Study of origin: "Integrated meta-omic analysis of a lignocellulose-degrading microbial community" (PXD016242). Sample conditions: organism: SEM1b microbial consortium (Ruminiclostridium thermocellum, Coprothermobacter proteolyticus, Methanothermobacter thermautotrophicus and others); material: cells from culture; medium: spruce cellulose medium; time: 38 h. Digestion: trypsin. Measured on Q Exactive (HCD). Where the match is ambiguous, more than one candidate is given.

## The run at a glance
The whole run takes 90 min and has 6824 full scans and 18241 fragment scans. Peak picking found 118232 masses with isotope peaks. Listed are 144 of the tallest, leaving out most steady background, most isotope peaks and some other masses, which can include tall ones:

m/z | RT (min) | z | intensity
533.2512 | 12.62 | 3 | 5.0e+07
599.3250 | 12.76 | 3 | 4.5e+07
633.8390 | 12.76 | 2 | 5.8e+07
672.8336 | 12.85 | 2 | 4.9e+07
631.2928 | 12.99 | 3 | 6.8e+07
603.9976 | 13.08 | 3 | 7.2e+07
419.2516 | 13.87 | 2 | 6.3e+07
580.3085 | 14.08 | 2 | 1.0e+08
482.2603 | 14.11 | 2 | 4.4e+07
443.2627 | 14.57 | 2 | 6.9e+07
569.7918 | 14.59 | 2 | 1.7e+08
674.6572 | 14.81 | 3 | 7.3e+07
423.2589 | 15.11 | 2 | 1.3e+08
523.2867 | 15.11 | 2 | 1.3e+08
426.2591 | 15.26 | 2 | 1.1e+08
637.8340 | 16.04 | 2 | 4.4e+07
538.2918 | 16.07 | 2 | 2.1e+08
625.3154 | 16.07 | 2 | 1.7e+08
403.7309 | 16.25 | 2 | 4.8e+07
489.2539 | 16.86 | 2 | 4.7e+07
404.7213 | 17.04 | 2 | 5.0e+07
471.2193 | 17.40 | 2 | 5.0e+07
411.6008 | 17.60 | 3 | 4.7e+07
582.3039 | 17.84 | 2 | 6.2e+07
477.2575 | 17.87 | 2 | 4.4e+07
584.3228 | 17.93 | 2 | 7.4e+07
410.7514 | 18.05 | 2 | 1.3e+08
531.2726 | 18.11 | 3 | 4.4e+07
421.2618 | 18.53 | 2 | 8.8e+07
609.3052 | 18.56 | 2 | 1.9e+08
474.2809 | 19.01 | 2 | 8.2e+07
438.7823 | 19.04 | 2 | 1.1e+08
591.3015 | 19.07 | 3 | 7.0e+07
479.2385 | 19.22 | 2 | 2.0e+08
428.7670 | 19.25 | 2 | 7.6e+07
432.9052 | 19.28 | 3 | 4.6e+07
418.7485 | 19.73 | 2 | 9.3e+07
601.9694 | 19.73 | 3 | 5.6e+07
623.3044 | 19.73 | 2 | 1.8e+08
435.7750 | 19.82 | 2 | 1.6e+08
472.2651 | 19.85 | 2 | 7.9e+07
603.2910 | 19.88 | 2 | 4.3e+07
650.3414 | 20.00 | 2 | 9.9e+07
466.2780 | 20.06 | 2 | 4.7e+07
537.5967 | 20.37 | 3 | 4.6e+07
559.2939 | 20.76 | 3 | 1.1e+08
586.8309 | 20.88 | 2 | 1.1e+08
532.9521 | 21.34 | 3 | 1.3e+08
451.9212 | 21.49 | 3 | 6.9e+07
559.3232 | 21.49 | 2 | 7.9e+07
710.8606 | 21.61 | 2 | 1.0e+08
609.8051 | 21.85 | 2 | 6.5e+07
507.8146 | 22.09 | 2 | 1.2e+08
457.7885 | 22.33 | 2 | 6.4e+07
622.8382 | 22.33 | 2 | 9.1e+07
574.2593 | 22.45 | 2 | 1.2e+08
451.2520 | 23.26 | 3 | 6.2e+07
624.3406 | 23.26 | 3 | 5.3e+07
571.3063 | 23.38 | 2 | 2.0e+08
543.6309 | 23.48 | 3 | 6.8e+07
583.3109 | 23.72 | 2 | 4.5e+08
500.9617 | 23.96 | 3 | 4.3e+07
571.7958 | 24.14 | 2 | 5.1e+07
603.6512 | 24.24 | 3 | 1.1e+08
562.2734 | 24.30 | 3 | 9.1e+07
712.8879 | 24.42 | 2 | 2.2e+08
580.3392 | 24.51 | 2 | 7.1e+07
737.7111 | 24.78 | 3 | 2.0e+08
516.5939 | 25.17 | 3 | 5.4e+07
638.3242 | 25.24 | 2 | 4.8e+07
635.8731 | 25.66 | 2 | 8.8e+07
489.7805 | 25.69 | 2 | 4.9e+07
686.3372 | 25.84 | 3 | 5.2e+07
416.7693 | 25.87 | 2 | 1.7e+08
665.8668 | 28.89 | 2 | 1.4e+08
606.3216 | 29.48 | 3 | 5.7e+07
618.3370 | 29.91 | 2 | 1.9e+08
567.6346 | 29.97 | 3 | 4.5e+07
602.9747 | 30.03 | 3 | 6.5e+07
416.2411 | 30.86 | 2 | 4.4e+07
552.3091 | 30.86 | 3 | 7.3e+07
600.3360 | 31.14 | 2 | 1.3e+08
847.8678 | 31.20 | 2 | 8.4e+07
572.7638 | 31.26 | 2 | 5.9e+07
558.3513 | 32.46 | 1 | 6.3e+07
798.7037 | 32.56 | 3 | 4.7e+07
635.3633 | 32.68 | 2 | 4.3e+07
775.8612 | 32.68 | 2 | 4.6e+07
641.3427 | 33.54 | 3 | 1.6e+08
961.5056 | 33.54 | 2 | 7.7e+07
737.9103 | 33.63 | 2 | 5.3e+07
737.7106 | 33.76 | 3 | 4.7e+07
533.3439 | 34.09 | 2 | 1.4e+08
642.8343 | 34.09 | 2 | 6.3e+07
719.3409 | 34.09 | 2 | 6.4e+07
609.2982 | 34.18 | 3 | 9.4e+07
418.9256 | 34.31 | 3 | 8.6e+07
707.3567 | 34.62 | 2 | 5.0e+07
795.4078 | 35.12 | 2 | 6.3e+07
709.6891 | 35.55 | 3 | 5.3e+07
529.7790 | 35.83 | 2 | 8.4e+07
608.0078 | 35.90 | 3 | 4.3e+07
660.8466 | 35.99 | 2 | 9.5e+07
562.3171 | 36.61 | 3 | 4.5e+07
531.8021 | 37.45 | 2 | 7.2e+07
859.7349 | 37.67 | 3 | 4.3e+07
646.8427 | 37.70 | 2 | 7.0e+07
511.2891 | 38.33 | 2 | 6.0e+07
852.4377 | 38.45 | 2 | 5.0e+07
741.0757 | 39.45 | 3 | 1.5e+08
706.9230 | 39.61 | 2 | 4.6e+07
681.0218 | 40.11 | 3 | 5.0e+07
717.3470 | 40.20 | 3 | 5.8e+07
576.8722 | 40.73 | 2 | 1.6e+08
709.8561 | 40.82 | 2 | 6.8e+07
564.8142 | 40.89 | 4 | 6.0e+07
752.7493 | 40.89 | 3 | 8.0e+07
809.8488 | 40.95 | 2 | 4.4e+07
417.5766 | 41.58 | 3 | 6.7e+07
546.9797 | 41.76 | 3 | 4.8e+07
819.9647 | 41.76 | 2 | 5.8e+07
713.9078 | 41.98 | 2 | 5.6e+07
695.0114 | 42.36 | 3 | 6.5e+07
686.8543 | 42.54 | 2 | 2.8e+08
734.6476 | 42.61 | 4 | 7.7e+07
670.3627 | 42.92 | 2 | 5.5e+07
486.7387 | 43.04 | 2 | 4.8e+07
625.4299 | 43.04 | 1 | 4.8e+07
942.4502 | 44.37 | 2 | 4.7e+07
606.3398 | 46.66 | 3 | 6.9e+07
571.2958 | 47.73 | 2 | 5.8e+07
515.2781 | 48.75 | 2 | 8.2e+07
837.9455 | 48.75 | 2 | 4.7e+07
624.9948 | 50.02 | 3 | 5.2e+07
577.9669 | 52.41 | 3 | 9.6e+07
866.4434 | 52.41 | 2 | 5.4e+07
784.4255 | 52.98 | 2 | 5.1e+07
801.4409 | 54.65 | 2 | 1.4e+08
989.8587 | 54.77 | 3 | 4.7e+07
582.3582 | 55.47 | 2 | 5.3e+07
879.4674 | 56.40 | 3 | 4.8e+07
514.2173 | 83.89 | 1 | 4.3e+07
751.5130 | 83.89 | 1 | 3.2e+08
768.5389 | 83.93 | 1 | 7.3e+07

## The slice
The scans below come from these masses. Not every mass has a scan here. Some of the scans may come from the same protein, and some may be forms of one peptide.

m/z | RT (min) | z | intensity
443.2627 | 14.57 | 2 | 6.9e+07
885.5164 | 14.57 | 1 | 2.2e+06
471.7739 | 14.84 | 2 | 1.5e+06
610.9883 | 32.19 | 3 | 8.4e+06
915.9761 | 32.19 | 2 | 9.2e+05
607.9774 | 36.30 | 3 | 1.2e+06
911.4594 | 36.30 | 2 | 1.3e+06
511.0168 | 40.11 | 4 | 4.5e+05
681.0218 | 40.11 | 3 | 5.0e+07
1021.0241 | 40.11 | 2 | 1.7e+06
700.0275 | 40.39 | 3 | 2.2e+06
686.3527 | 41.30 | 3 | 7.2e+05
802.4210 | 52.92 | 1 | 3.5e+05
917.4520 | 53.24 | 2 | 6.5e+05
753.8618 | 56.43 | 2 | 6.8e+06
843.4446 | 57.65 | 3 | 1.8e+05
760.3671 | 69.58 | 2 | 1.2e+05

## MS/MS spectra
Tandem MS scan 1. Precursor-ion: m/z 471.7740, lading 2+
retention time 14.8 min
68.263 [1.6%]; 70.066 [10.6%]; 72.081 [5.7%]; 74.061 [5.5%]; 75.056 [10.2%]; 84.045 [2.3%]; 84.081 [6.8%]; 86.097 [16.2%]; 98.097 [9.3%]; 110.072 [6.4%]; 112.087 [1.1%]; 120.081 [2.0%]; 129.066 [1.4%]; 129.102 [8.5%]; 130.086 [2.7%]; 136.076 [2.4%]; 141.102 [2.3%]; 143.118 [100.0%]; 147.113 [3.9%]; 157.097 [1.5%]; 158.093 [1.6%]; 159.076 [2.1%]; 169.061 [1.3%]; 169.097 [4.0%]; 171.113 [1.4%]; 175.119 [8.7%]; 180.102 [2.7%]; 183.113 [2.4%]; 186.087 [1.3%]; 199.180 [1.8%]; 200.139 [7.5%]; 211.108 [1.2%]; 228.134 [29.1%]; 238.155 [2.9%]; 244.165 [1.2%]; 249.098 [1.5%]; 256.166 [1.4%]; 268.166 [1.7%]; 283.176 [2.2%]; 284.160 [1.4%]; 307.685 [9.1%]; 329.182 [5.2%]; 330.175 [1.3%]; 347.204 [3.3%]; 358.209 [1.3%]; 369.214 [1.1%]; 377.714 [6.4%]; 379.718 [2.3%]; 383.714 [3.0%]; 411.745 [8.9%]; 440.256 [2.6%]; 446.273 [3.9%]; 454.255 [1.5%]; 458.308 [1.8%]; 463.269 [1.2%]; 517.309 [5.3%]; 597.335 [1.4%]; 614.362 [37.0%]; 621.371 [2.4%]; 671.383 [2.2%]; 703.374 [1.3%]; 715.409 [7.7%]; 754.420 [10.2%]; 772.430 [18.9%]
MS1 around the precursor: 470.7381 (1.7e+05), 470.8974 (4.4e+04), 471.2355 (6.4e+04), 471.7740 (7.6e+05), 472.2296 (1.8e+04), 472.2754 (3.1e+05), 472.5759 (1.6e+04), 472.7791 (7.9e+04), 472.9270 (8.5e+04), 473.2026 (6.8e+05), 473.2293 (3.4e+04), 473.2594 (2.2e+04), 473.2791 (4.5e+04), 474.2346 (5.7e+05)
First choice: [Carbamidomethyl]-IGTPAVTAR
Estimated probability: 85%
Alternative assignments: n/a
Annotation: 70.066 imm(P), 72.081 imm(V), 74.061 imm(T), 86.097 imm(L/I), 112.087 imm(R-NH3), 141.102 internal PA-CO, 143.118 a1, 158.093 y1-NH3, 159.076 internal GT, 169.097 internal PA, 171.113 b1, 175.119 y1, 200.139 a2, 228.134 b2, 268.166 internal PAV, 307.685 y6²⁺, 329.182 b3, 330.175 y3-NH3, 347.204 y3, 358.209 y7²⁺, 369.214 internal TPAV, 377.714 y8-H2O²⁺, 446.273 y4, 517.309 y5, 597.335 y6-NH3, 614.362 y6, 715.409 y7, 754.420 y8-H2O, 772.430 y8

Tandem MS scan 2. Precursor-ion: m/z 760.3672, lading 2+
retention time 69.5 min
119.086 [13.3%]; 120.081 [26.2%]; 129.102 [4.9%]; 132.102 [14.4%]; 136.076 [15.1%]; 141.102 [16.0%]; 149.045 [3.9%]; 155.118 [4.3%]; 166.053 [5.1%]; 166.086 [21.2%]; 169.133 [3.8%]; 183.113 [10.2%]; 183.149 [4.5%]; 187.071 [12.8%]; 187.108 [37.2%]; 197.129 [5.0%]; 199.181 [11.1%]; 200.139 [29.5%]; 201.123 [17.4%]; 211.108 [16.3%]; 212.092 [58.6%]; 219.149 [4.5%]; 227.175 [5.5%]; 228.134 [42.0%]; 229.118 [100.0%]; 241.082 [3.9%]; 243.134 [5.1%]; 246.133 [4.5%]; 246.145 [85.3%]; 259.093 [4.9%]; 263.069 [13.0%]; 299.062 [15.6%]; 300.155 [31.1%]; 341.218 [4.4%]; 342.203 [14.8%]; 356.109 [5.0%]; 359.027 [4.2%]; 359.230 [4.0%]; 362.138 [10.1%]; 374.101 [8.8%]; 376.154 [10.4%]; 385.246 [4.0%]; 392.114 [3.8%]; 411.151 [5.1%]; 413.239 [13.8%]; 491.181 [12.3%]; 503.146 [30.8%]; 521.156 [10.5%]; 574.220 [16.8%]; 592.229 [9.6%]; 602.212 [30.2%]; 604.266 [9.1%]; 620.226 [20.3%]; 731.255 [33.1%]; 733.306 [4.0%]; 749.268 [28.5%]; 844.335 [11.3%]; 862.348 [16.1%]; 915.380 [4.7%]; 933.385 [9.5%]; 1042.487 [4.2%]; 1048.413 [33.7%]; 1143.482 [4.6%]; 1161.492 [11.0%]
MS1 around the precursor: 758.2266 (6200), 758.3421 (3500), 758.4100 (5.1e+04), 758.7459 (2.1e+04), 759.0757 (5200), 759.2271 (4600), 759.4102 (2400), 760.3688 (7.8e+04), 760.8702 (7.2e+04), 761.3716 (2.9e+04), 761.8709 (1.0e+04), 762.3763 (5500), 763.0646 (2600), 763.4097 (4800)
First choice: EEDM[Oxidation]VEIADLINL
Estimated probability: 99%
Alternative assignments: n/a
Annotation: 132.102 y1, 187.071 internal AD, 199.181 internal LI-CO, 227.175 internal LI, 228.134 y2-H2O, 229.118 y2-NH3, 241.082 b2-H2O, 243.134 internal EI, 246.145 y2, 259.093 b2, 263.069 internal DM[Oxidation], 300.155 internal IAD, 341.218 y3-H2O, 342.203 y3-NH3, 356.109 b3-H2O, 359.230 y3, 362.138 internal DM[Oxidation]V, 374.101 internal EDM[Oxidation]-H2O, 376.154 internal M[Oxidation]VE, 392.114 internal EDM[Oxidation], 413.239 internal VEIA, 491.181 internal EDM[Oxidation]V, 503.146 b4-H2O, 521.156 b4, 592.229 a5, 602.212 b5-H2O, 620.226 b5, 731.255 b6-H2O, 749.268 b6, 844.335 b7-H2O, 862.348 b7, 915.380 b8-H2O, 933.385 b8, 1048.413 b9, 1143.482 b10-H2O, 1161.492 b10

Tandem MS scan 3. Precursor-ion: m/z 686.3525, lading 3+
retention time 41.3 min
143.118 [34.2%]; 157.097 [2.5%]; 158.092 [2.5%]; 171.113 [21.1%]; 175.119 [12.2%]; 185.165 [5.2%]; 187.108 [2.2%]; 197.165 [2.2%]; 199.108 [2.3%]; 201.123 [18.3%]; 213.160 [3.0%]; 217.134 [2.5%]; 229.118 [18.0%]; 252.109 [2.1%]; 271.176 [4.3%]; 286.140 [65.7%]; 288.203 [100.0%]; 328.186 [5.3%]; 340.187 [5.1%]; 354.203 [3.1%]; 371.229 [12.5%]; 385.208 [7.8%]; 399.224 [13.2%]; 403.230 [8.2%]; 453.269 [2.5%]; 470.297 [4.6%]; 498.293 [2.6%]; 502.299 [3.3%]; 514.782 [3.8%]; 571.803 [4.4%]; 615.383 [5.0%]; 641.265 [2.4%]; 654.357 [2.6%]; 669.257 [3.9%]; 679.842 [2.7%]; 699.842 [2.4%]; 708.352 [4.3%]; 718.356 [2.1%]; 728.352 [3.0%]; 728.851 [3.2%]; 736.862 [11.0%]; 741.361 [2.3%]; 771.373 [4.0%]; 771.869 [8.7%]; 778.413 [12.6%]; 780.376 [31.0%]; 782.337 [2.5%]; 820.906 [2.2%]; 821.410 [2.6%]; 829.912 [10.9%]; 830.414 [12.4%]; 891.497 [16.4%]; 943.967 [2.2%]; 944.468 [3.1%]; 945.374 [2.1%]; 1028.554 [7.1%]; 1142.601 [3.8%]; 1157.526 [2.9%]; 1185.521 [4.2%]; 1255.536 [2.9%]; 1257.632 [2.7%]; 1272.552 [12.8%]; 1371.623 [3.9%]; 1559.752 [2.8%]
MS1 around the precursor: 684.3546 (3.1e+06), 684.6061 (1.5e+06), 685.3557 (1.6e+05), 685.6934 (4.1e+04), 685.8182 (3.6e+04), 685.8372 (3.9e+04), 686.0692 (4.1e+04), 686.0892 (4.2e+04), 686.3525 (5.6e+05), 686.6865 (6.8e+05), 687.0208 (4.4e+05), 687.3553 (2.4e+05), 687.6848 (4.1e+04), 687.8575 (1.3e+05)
First choice: GIDLVSGGTDNHLM[Dioxidation]LVDLR
Estimated probability: 90%
Alternative assignments: n/a
Annotation: 143.118 a2, 158.092 y1-NH3, 171.113 b2, 175.119 y1, 185.165 internal LV-CO, 187.108 internal VS, 201.123 internal ID-CO, 213.160 internal LV, 229.118 internal ID, 252.109 internal NH, 271.176 y2-NH3, 286.140 b3, 288.203 y2, 328.186 internal DLV, 371.229 a4, 399.224 b4, 403.230 y3, 470.297 a5, 498.293 b5, 502.299 y4, 514.782 y8²⁺, 571.803 y9²⁺, 615.383 y5, 679.842 y11²⁺, 699.842 y12-NH3²⁺, 708.352 y12²⁺, 728.352 y13-NH3²⁺, 728.851 y13-NH3²⁺ iso1, 736.862 y13²⁺, 771.373 y14-H2O²⁺, 771.869 y14-NH3²⁺, 778.413 y6, 780.376 y14²⁺, 820.906 y15-H2O²⁺, 821.410 y15-H2O²⁺ iso1, 829.912 y15²⁺, 830.414 y15²⁺ iso1, 891.497 y7, 943.967 y17²⁺, 944.468 y17²⁺ iso1, 1028.554 y8, 1142.601 y9, 1257.632 y10, 1559.752 y14

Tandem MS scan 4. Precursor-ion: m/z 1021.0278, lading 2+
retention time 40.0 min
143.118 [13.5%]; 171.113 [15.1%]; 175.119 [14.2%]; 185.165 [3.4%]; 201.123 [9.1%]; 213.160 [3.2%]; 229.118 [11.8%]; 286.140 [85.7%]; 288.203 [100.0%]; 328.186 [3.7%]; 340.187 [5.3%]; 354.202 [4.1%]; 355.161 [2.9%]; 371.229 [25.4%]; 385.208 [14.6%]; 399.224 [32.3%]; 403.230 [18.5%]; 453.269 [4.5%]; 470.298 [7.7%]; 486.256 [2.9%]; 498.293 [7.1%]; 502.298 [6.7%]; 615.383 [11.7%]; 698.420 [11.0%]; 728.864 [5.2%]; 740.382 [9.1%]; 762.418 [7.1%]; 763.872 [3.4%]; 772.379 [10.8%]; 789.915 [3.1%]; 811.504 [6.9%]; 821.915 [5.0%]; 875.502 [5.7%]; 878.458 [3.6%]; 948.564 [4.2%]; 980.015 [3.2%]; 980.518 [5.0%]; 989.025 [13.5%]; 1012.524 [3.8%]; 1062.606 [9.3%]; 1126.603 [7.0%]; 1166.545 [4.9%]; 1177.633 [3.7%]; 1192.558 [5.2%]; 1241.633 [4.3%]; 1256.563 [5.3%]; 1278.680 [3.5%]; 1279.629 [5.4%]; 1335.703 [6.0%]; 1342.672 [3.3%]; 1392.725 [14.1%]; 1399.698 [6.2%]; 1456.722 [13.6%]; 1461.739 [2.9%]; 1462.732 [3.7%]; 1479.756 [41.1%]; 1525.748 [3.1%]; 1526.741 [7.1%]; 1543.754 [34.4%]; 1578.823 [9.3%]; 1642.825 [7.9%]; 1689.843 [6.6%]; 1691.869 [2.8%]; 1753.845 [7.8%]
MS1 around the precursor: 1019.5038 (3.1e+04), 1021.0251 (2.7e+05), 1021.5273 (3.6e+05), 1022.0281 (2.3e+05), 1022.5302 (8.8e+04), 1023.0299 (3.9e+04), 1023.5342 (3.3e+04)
Relative to scan 3, the neutral mass is about 15.99 Da lighter. Shared peaks include scan 3's b3, b4, b5, y1, y2, y3, y4 and y5. Shifted by that mass, divided by the ion's charge: that scan's y6 to 762.418, y7 to 875.502, y9 to 1126.603, y10 to 1241.633, y13²⁺ to 728.864.
First choice: GIDLVSGGTDNHLM[Oxidation]LVDLR
Estimated probability: 99%
Alternative assignments: n/a
Annotation: 143.118 a2, 171.113 b2, 175.119 y1, 185.165 internal LV-CO, 201.123 internal ID-CO, 213.160 internal LV, 229.118 internal ID, 286.140 b3, 288.203 y2, 328.186 internal DLV, 371.229 a4, 399.224 b4, 403.230 y3, 470.298 a5, 498.293 b5, 502.298 y4, 615.383 y5, 698.420 y6-CH4SO, 728.864 y13²⁺, 740.382 y14-CH4SO²⁺, 762.418 y6, 763.872 y14-NH3²⁺, 772.379 y14²⁺, 789.915 y15-CH4SO²⁺, 811.504 y7-CH4SO, 821.915 y15²⁺, 875.502 y7, 878.458 y16²⁺, 948.564 y8-CH4SO, 989.025 parent-CH4SO²⁺, 1062.606 y9-CH4SO, 1126.603 y9, 1166.545 b12, 1177.633 y10-CH4SO, 1241.633 y10, 1278.680 y11-CH4SO, 1279.629 b13, 1335.703 y12-CH4SO, 1342.672 y11, 1392.725 y13-CH4SO, 1399.698 y12, 1456.722 y13, 1479.756 y14-CH4SO, 1525.748 y14-H2O, 1526.741 y14-NH3, 1543.754 y14, 1578.823 y15-CH4SO, 1642.825 y15, 1689.843 b17-CH4SO, 1753.845 b17

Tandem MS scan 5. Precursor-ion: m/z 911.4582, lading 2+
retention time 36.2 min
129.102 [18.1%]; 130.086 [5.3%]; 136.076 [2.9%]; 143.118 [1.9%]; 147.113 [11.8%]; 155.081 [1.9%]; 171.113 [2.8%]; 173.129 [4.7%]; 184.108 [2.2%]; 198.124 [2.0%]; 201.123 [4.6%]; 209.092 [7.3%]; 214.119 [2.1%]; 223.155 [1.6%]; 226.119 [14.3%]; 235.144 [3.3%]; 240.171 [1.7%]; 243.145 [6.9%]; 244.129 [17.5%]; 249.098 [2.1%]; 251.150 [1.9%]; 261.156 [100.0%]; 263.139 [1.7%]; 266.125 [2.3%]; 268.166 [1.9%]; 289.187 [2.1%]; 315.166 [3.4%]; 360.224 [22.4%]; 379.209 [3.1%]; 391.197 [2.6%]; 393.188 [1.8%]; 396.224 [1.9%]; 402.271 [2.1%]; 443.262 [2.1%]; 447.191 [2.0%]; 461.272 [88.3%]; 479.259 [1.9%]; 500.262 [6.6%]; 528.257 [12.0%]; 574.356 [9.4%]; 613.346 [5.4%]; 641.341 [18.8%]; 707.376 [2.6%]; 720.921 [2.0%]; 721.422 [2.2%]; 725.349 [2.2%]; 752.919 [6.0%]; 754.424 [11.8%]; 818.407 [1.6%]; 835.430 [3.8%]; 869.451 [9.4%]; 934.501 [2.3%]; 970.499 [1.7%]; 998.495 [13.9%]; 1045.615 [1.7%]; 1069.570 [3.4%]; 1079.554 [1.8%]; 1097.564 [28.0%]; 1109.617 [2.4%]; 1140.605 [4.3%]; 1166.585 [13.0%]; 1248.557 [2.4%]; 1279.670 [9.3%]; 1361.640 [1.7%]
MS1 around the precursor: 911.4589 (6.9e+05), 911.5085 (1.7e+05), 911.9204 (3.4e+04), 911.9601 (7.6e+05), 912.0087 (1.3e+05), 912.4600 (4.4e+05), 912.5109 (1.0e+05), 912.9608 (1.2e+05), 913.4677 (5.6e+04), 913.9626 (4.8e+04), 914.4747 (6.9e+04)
First choice: YVQHILDEVC[Trioxidation]ITVNK
Estimated probability: 90%
Alternative assignments: n/a
Annotation: 129.102 y1-H2O, 130.086 y1-NH3, 136.076 imm(Y), 147.113 y1, 173.129 internal TV-CO, 201.123 internal TV, 214.119 internal VN, 223.155 internal HI-CO, 235.144 a2, 243.145 y2-H2O, 244.129 y2-NH3, 251.150 internal HI, 261.156 y2, 263.139 b2, 266.125 internal QH, 315.166 internal TVN, 360.224 y3, 379.209 internal QHI, 391.197 b3, 443.262 y4-H2O, 461.272 y4, 479.259 internal HILD, 500.262 a4, 528.257 b4, 574.356 y5, 613.346 a5, 641.341 b5, 725.349 y6, 754.424 b6, 869.451 b7, 970.499 a8, 998.495 b8, 1069.570 a9, 1079.554 b9-H2O, 1097.564 b9, 1248.557 b10, 1361.640 b11

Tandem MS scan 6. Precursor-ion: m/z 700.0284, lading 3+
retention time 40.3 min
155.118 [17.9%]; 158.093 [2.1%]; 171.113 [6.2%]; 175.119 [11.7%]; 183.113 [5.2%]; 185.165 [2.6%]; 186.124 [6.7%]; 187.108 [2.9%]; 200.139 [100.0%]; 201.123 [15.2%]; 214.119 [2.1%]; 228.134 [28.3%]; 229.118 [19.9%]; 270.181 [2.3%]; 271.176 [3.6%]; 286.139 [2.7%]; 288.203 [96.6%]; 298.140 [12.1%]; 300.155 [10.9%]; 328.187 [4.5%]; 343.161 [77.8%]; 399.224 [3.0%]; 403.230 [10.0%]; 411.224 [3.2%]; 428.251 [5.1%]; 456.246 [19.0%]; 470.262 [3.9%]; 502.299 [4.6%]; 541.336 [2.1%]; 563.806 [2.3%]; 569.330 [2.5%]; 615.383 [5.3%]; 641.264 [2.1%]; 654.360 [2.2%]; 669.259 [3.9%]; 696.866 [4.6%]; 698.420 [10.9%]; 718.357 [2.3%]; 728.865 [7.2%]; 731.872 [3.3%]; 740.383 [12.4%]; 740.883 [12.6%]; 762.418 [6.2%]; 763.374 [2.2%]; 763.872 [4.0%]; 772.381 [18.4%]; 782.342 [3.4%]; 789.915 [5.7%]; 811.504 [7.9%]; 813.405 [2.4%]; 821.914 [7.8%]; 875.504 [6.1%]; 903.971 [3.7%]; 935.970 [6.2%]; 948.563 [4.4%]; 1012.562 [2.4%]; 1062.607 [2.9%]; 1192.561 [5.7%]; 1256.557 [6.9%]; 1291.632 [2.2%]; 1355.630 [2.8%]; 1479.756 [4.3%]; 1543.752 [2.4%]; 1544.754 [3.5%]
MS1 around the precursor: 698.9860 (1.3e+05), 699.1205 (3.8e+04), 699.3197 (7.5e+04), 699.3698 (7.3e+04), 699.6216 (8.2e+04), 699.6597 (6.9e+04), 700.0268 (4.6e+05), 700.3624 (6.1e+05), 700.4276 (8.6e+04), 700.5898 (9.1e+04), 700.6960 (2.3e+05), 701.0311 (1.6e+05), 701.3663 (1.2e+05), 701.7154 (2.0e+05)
Relative to scan 4, the neutral mass is about 57.02 Da heavier. Recurring here: that scan's y4, y5, y6, y7, y13²⁺, y14, y14²⁺ and y15²⁺. Moved by the same mass: that scan's b2 to 228.134, b3 to 343.161, b4 to 456.246.
First choice: [Carbamidomethyl]-GIDLVSGGTDNHLM[Oxidation]LVDLR
Estimated probability: 75%
Alternative assignments: n/a
Annotation: 158.093 y1-NH3, 175.119 y1, 187.108 internal VS, 200.139 a2, 201.123 internal ID-CO, 228.134 b2, 229.118 internal ID, 271.176 y2-NH3, 288.203 y2, 328.187 internal DLV, 343.161 b3, 403.230 y3, 428.251 a4, 456.246 b4, 502.299 y4, 563.806 y9²⁺, 615.383 y5, 696.866 y13-CH4SO²⁺, 698.420 y6-CH4SO, 728.865 y13²⁺, 740.383 y14-CH4SO²⁺, 740.883 y14-CH4SO²⁺ iso1, 762.418 y6, 763.374 y14-H2O²⁺, 763.872 y14-NH3²⁺, 772.381 y14²⁺, 789.915 y15-CH4SO²⁺, 811.504 y7-CH4SO, 813.405 y15-NH3²⁺, 821.914 y15²⁺, 875.504 y7, 903.971 y17-CH4SO²⁺, 935.970 y17²⁺, 948.563 y8-CH4SO, 1012.562 y8, 1062.607 y9-CH4SO, 1479.756 y14-CH4SO, 1543.752 y14, 1544.754 y14 iso1

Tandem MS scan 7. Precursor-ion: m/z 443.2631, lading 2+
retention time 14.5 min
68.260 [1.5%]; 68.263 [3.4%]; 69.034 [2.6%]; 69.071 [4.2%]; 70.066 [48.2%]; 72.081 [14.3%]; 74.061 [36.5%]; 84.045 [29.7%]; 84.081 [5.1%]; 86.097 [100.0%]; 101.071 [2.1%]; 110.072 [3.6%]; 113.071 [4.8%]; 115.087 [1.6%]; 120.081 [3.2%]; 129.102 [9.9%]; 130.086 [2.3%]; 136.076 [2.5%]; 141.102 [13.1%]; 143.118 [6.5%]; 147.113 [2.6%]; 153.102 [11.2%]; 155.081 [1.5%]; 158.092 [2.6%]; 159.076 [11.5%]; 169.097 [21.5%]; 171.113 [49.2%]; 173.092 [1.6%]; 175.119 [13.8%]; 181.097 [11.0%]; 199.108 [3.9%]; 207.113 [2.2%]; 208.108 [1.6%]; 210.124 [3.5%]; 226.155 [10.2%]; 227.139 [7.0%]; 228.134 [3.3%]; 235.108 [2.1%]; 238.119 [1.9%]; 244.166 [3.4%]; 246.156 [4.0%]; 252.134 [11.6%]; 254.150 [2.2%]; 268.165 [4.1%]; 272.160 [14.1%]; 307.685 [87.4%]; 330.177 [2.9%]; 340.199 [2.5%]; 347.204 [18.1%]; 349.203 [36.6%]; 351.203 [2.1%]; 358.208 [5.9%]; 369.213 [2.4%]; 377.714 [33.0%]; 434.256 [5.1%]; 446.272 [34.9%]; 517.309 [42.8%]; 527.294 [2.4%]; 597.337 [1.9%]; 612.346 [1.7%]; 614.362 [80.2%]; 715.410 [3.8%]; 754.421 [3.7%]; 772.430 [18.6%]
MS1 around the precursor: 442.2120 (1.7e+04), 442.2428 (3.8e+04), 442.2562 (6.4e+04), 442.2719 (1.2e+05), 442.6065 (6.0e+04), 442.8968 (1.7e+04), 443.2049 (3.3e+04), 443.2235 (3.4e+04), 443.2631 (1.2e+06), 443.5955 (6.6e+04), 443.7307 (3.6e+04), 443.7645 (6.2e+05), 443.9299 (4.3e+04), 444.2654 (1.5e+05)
Compared with scan 1, the neutral mass is about 57.02 Da lighter. Shared peaks include scan 1's y3, y4, y5, y6, y6²⁺, y7, y7²⁺ and y8. Moved by the same mass: that scan's b2 to 171.113, b3 to 272.160.
First choice: IGTPAVTAR
Estimated probability: 99%
Alternative assignments: n/a
Annotation: 70.066 imm(P), 72.081 imm(V), 74.061 imm(T), 86.097 imm(L/I), 141.102 internal PA-CO, 143.118 a2, 153.102 b2-H2O, 155.081 internal TA-H2O, 158.092 y1-NH3, 159.076 internal GT, 169.097 internal PA, 171.113 b2, 173.092 internal TA, 175.119 y1, 181.097 internal TP-H2O, 199.108 internal TP, 244.166 a3, 246.156 y2, 254.150 b3-H2O, 268.165 internal PAV, 272.160 b3, 307.685 y6²⁺, 330.177 y3-NH3, 347.204 y3, 349.203 y7-H2O²⁺, 351.203 b4-H2O, 358.208 y7²⁺, 369.213 b4, 377.714 y8-H2O²⁺, 434.256 parent-H2O²⁺, 446.272 y4, 517.309 y5, 597.337 y6-NH3, 614.362 y6, 715.410 y7, 754.421 y8-H2O, 772.430 y8

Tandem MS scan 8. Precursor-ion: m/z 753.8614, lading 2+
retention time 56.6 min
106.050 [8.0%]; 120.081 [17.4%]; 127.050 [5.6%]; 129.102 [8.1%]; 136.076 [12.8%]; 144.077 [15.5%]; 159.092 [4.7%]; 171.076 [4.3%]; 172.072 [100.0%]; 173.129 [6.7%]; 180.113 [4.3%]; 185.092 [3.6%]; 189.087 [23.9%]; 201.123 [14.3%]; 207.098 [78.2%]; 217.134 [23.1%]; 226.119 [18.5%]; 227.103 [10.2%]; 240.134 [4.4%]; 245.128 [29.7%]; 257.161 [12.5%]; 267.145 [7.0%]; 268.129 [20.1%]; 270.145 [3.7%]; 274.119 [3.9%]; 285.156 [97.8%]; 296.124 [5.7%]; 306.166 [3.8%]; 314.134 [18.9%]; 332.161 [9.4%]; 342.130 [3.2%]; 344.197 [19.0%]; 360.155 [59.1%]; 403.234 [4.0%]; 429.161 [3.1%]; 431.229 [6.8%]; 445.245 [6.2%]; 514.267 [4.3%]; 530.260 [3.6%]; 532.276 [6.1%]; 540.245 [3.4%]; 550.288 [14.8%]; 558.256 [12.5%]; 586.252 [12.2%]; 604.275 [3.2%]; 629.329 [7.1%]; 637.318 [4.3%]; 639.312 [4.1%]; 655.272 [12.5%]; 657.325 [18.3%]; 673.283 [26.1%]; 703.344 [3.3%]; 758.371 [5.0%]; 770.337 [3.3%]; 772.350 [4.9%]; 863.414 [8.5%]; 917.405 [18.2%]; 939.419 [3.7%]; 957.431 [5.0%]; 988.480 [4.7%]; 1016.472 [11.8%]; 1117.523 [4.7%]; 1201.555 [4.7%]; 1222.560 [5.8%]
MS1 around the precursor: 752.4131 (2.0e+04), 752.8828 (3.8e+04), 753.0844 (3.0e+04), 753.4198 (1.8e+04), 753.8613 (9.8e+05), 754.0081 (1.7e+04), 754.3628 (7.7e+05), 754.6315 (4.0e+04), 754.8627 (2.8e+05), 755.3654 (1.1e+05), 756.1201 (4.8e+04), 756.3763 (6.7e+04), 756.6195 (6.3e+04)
First choice: NGIPFDPESPFVTS
Estimated probability: 99%
Alternative assignments: n/a
Annotation: 106.050 y1, 120.081 imm(F), 144.077 a2, 172.072 b2, 173.129 internal VT-CO, 185.092 internal SP, 189.087 y2-H2O, 201.123 internal VT, 207.098 y2, 217.134 internal PF-CO, 227.103 internal PE, 245.128 internal PF, 257.161 a3, 267.145 b3-H2O, 268.129 b3-NH3, 285.156 b3, 296.124 internal PES-H2O, 306.166 y3, 314.134 internal PES, 332.161 internal SPF, 342.130 internal DPE, 344.197 internal PFV, 360.155 internal PFD, 429.161 internal DPES, 431.229 internal SPFV, 445.245 internal PFVT, 532.276 y5-H2O, 550.288 y5, 558.256 internal PESPF, 586.252 internal PFDPE, 637.318 y6, 657.325 internal PESPFV, 673.283 internal PFDPES, 863.414 y8, 939.419 b9-H2O, 957.431 b9, 1201.555 b11, 1222.560 y11

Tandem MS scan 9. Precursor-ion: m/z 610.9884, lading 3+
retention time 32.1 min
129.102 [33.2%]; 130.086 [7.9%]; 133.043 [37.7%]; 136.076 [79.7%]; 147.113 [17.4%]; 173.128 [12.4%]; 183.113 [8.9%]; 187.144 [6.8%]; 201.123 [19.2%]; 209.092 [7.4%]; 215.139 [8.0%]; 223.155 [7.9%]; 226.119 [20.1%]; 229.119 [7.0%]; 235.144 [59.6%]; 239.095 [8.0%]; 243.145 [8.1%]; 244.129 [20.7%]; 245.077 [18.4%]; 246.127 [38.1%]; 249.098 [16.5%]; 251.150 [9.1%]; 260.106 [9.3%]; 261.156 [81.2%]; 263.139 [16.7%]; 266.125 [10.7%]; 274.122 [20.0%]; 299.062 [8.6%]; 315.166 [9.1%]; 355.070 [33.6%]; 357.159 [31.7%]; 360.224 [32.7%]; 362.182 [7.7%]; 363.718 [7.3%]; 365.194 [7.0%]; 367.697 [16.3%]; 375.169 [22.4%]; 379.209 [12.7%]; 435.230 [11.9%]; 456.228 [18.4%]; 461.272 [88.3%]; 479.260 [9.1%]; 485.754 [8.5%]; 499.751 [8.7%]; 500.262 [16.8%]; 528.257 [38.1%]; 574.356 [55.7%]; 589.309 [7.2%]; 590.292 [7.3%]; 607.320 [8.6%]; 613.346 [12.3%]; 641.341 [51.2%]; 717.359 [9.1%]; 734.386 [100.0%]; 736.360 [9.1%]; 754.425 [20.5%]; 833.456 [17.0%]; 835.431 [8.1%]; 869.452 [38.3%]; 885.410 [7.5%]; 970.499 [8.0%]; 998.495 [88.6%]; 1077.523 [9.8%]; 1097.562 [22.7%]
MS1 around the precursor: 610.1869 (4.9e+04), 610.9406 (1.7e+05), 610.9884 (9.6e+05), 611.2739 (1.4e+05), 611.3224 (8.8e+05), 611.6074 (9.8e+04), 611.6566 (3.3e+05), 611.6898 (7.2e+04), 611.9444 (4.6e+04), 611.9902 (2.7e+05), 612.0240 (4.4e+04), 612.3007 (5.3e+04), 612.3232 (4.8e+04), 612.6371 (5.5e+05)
Against scan 5, the neutral mass is about 9.04 Da heavier. Recurring here: that scan's b7, b8, b9, y1, y2, y3, y4 and y5. Shifted by that mass: scan 5's y6 to 734.386.
First choice: YVQHILDEVC[Carbamidomethyl]ITVNK
Estimated probability: 99%
Alternative assignments: n/a
Annotation: 129.102 y1-H2O, 130.086 y1-NH3, 133.043 imm(C(cam)), 136.076 imm(Y), 147.113 y1, 173.128 internal TV-CO, 183.113 internal TV-H2O, 187.144 internal IT-CO, 201.123 internal TV, 215.139 internal IT, 223.155 internal HI-CO, 229.119 internal LD, 235.144 a2, 243.145 y2-H2O, 244.129 y2-NH3, 245.077 internal DE, 246.127 internal C[Carbamidomethyl]I-CO, 251.150 internal HI, 260.106 internal VC[Carbamidomethyl], 261.156 y2, 263.139 b2, 266.125 internal QH, 274.122 internal C[Carbamidomethyl]I, 315.166 internal TVN, 357.159 internal C[Carbamidomethyl]IT-H2O, 360.224 y3, 365.194 internal VQH, 367.697 y6²⁺, 375.169 internal C[Carbamidomethyl]IT, 379.209 internal QHI, 435.230 b7²⁺, 461.272 y4, 479.260 internal HILD, 499.751 b8²⁺, 500.262 a4, 528.257 b4, 574.356 y5, 613.346 a5, 641.341 b5, 717.359 y6-NH3, 734.386 y6, 736.360 b12²⁺, 754.425 b6, 833.456 y7, 869.452 b7, 970.499 a8, 998.495 b8, 1077.523 y9, 1097.562 b9

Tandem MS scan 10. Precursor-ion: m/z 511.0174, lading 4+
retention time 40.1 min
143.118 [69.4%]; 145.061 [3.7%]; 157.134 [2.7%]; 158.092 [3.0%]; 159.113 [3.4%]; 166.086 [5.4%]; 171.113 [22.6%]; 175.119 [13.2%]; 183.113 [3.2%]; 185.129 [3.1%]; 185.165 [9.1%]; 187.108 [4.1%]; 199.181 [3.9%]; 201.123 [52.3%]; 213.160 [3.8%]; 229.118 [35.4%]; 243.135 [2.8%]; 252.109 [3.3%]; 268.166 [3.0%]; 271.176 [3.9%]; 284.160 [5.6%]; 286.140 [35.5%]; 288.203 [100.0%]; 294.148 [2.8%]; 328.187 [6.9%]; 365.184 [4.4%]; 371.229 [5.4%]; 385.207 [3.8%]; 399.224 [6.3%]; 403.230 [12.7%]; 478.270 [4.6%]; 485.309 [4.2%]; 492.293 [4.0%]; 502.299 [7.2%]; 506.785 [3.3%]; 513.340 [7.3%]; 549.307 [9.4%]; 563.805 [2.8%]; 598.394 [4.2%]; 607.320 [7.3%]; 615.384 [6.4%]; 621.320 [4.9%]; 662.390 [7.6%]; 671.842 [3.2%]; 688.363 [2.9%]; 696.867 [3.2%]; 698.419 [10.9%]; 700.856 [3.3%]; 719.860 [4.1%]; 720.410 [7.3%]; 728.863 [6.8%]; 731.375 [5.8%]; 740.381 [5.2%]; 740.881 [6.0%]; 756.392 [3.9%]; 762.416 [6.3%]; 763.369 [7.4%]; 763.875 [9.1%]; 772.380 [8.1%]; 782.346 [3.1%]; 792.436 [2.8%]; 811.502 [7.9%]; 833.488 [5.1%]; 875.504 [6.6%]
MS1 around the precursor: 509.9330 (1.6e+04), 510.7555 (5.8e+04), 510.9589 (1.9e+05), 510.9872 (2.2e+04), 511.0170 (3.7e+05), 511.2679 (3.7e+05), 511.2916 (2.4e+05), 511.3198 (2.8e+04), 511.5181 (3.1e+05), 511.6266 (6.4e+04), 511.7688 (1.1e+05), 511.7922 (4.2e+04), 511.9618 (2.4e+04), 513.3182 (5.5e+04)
Same neutral mass as scan 4, at another charge and at about the same time. Recurring here: scan 4's y2, y3, y4, y5, y6, y7, y13²⁺ and y14²⁺.
First choice: GIDLVSGGTDNHLM[Oxidation]LVDLR
Estimated probability: 99%
Alternative assignments: n/a
Annotation: 143.118 a2, 145.061 internal SG, 158.092 y1-NH3, 159.113 internal VS-CO, 171.113 b2, 175.119 y1, 185.165 internal LV-CO, 187.108 internal VS, 201.123 internal ID-CO, 213.160 internal LV, 229.118 internal ID, 252.109 internal NH, 271.176 y2-NH3, 286.140 b3, 288.203 y2, 328.187 internal DLV, 371.229 a4, 399.224 b4, 403.230 y3, 502.299 y4, 506.785 y8²⁺, 563.805 y9²⁺, 615.384 y5, 621.320 y10²⁺, 671.842 y11²⁺, 696.867 y13-CH4SO²⁺, 698.419 y6-CH4SO, 719.860 y13-H2O²⁺, 728.863 y13²⁺, 740.381 y14-CH4SO²⁺, 740.881 y14-CH4SO²⁺ iso1, 762.416 y6, 763.369 y14-H2O²⁺, 763.875 y14-NH3²⁺, 772.380 y14²⁺, 811.502 y7-CH4SO, 875.504 y7
Probable co-eluting peptide: VALETNQLIALAM[Oxidation]K [z=3] - 294.148 y2, 365.184 y3, 478.270 y4, 549.307 y5, 662.390 y6, 756.392 b7

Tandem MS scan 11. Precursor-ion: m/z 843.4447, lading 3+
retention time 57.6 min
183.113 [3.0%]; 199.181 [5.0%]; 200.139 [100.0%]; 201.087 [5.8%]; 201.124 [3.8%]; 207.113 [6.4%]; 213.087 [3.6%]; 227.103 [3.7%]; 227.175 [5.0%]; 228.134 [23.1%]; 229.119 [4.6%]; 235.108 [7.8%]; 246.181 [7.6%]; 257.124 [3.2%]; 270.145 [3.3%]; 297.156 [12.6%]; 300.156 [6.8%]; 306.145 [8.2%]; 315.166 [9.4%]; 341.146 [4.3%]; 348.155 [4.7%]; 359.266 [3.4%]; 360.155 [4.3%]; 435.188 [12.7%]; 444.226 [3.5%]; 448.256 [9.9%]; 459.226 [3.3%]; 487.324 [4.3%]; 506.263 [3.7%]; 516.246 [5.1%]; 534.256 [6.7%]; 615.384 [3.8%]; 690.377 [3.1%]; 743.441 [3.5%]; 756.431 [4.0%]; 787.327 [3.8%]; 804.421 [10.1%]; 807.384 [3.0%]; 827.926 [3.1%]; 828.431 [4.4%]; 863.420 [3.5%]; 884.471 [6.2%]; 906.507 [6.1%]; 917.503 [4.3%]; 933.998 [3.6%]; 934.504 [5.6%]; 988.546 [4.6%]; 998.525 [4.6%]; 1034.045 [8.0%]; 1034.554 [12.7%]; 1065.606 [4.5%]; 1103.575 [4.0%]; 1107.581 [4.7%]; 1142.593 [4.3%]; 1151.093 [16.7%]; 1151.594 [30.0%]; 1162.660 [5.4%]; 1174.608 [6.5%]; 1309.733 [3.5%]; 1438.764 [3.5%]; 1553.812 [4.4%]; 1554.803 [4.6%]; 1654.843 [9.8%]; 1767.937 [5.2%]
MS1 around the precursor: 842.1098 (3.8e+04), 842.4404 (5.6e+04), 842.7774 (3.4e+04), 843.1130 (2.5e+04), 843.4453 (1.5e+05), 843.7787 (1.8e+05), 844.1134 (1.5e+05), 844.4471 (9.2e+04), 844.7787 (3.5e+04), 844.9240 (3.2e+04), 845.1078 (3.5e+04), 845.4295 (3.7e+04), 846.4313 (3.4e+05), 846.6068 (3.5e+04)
First choice: [Carbamidomethyl]-AVSFAEVLTDEFKQYQQQIVK
Estimated probability: 60%
Alternative assignments: n/a
Annotation: 200.139 a2, 201.087 internal AE, 201.124 internal EV-CO, 207.113 internal SF-CO, 228.134 b2, 229.119 internal EV, 235.108 internal SF, 246.181 y2, 257.124 internal QQ, 297.156 b3-H2O, 300.156 internal AEV, 306.145 internal SFA, 315.166 b3, 348.155 internal FAE, 359.266 y3, 435.188 internal SFAE, 444.226 b4-H2O, 487.324 y4, 615.384 y5, 743.441 y6, 827.926 y13²⁺, 828.431 y13²⁺ iso1, 884.471 y14²⁺, 906.507 y7, 933.998 y15²⁺, 934.504 y15²⁺ iso1, 998.525 y16²⁺, 1034.045 y17²⁺, 1034.554 y8, 1107.581 y18²⁺, 1151.093 y19²⁺, 1151.594 y19²⁺ iso1, 1162.660 y9, 1309.733 y10, 1438.764 y11, 1553.812 y12, 1554.803 y12 iso1, 1654.843 y13, 1767.937 y14

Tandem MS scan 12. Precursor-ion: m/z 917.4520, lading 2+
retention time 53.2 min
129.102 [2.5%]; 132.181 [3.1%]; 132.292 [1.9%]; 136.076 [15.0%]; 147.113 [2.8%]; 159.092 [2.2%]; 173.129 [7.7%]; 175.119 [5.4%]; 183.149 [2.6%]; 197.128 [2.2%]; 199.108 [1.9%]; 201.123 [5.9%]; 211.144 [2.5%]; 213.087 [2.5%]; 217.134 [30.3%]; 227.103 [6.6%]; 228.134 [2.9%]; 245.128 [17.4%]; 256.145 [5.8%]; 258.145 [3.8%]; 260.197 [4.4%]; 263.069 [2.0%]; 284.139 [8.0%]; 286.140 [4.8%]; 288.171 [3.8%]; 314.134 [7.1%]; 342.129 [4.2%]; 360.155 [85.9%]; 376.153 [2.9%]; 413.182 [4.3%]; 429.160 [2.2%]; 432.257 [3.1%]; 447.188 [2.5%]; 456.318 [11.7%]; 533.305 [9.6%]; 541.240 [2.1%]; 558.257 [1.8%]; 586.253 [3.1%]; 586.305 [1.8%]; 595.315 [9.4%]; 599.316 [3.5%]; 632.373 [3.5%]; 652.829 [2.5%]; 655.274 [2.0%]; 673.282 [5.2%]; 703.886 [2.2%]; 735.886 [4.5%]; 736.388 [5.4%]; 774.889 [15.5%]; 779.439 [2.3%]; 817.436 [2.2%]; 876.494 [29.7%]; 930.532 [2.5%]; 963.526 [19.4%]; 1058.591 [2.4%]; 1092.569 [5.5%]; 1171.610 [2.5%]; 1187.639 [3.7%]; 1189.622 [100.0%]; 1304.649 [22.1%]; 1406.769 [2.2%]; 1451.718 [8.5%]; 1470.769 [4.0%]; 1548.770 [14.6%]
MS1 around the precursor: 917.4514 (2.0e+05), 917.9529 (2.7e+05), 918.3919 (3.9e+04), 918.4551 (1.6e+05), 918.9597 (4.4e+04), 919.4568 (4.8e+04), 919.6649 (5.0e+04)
First choice: N[Deamidated]GIPFDPESPFVTSGIR
Estimated probability: 85%
Alternative assignments: n/a
Annotation: 173.129 internal VT-CO, 175.119 y1, 183.149 internal IP-CO, 199.108 internal PE-CO, 201.123 internal VT, 211.144 internal IP, 213.087 internal DP, 217.134 internal PF-CO, 227.103 internal PE, 245.128 internal PF, 258.145 a3, 286.140 b3, 314.134 internal PES, 342.129 internal DPE, 360.155 internal PFD, 429.160 internal DPES, 432.257 y4, 533.305 y5, 558.257 internal PESPF, 586.253 internal PFDPE, 586.305 y11-H2O²⁺, 595.315 y11²⁺, 632.373 y6, 652.829 y12²⁺, 673.282 internal PFDPES, 774.889 y14²⁺, 779.439 y7, 876.494 y8, 963.526 y9, 1092.569 y10, 1171.610 y11-H2O, 1189.622 y11, 1304.649 y12, 1451.718 y13, 1548.770 y14

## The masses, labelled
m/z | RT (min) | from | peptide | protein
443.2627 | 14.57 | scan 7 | IGTPAVTAR | glyA
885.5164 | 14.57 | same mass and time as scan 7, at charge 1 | IGTPAVTAR | glyA
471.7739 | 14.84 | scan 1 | [Carbamidomethyl]-IGTPAVTAR | glyA
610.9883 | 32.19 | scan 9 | YVQHILDEVC[Carbamidomethyl]ITVNK | glyA
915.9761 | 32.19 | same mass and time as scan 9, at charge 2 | YVQHILDEVC[Carbamidomethyl]ITVNK | glyA
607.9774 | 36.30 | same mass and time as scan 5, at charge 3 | YVQHILDEVC[Trioxidation]ITVNK | glyA
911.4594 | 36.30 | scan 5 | YVQHILDEVC[Trioxidation]ITVNK | glyA
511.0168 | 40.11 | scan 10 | GIDLVSGGTDNHLM[Oxidation]LVDLR | glyA
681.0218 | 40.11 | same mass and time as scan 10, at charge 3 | GIDLVSGGTDNHLM[Oxidation]LVDLR | glyA
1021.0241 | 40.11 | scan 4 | GIDLVSGGTDNHLM[Oxidation]LVDLR | glyA
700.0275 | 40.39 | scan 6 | [Carbamidomethyl]-GIDLVSGGTDNHLM[Oxidation]LVDLR (uncertain) | glyA, if the peptide is right
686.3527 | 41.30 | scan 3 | GIDLVSGGTDNHLM[Dioxidation]LVDLR | glyA
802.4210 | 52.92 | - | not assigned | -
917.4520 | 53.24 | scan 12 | N[Deamidated]GIPFDPESPFVTSGIR | glyA
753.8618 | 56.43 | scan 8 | NGIPFDPESPFVTS | glyA
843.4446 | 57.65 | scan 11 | [Carbamidomethyl]-AVSFAEVLTDEFKQYQQQIVK (uncertain) | glyA, if the peptide is right
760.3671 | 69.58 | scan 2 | EEDM[Oxidation]VEIADLINL | glyA

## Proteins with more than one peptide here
- Scans 1, 2, 3, 4, 5, 7, 8, 9, 10 and 12: 6 peptides of Serine hydroxymethyltransferase (glyA, A3DEB1, Acetivibrio thermocellus). These scans cover residues 303-321, 329-369 and 373-385 of its 412 residues. Scans 6 and 11 may belong here too.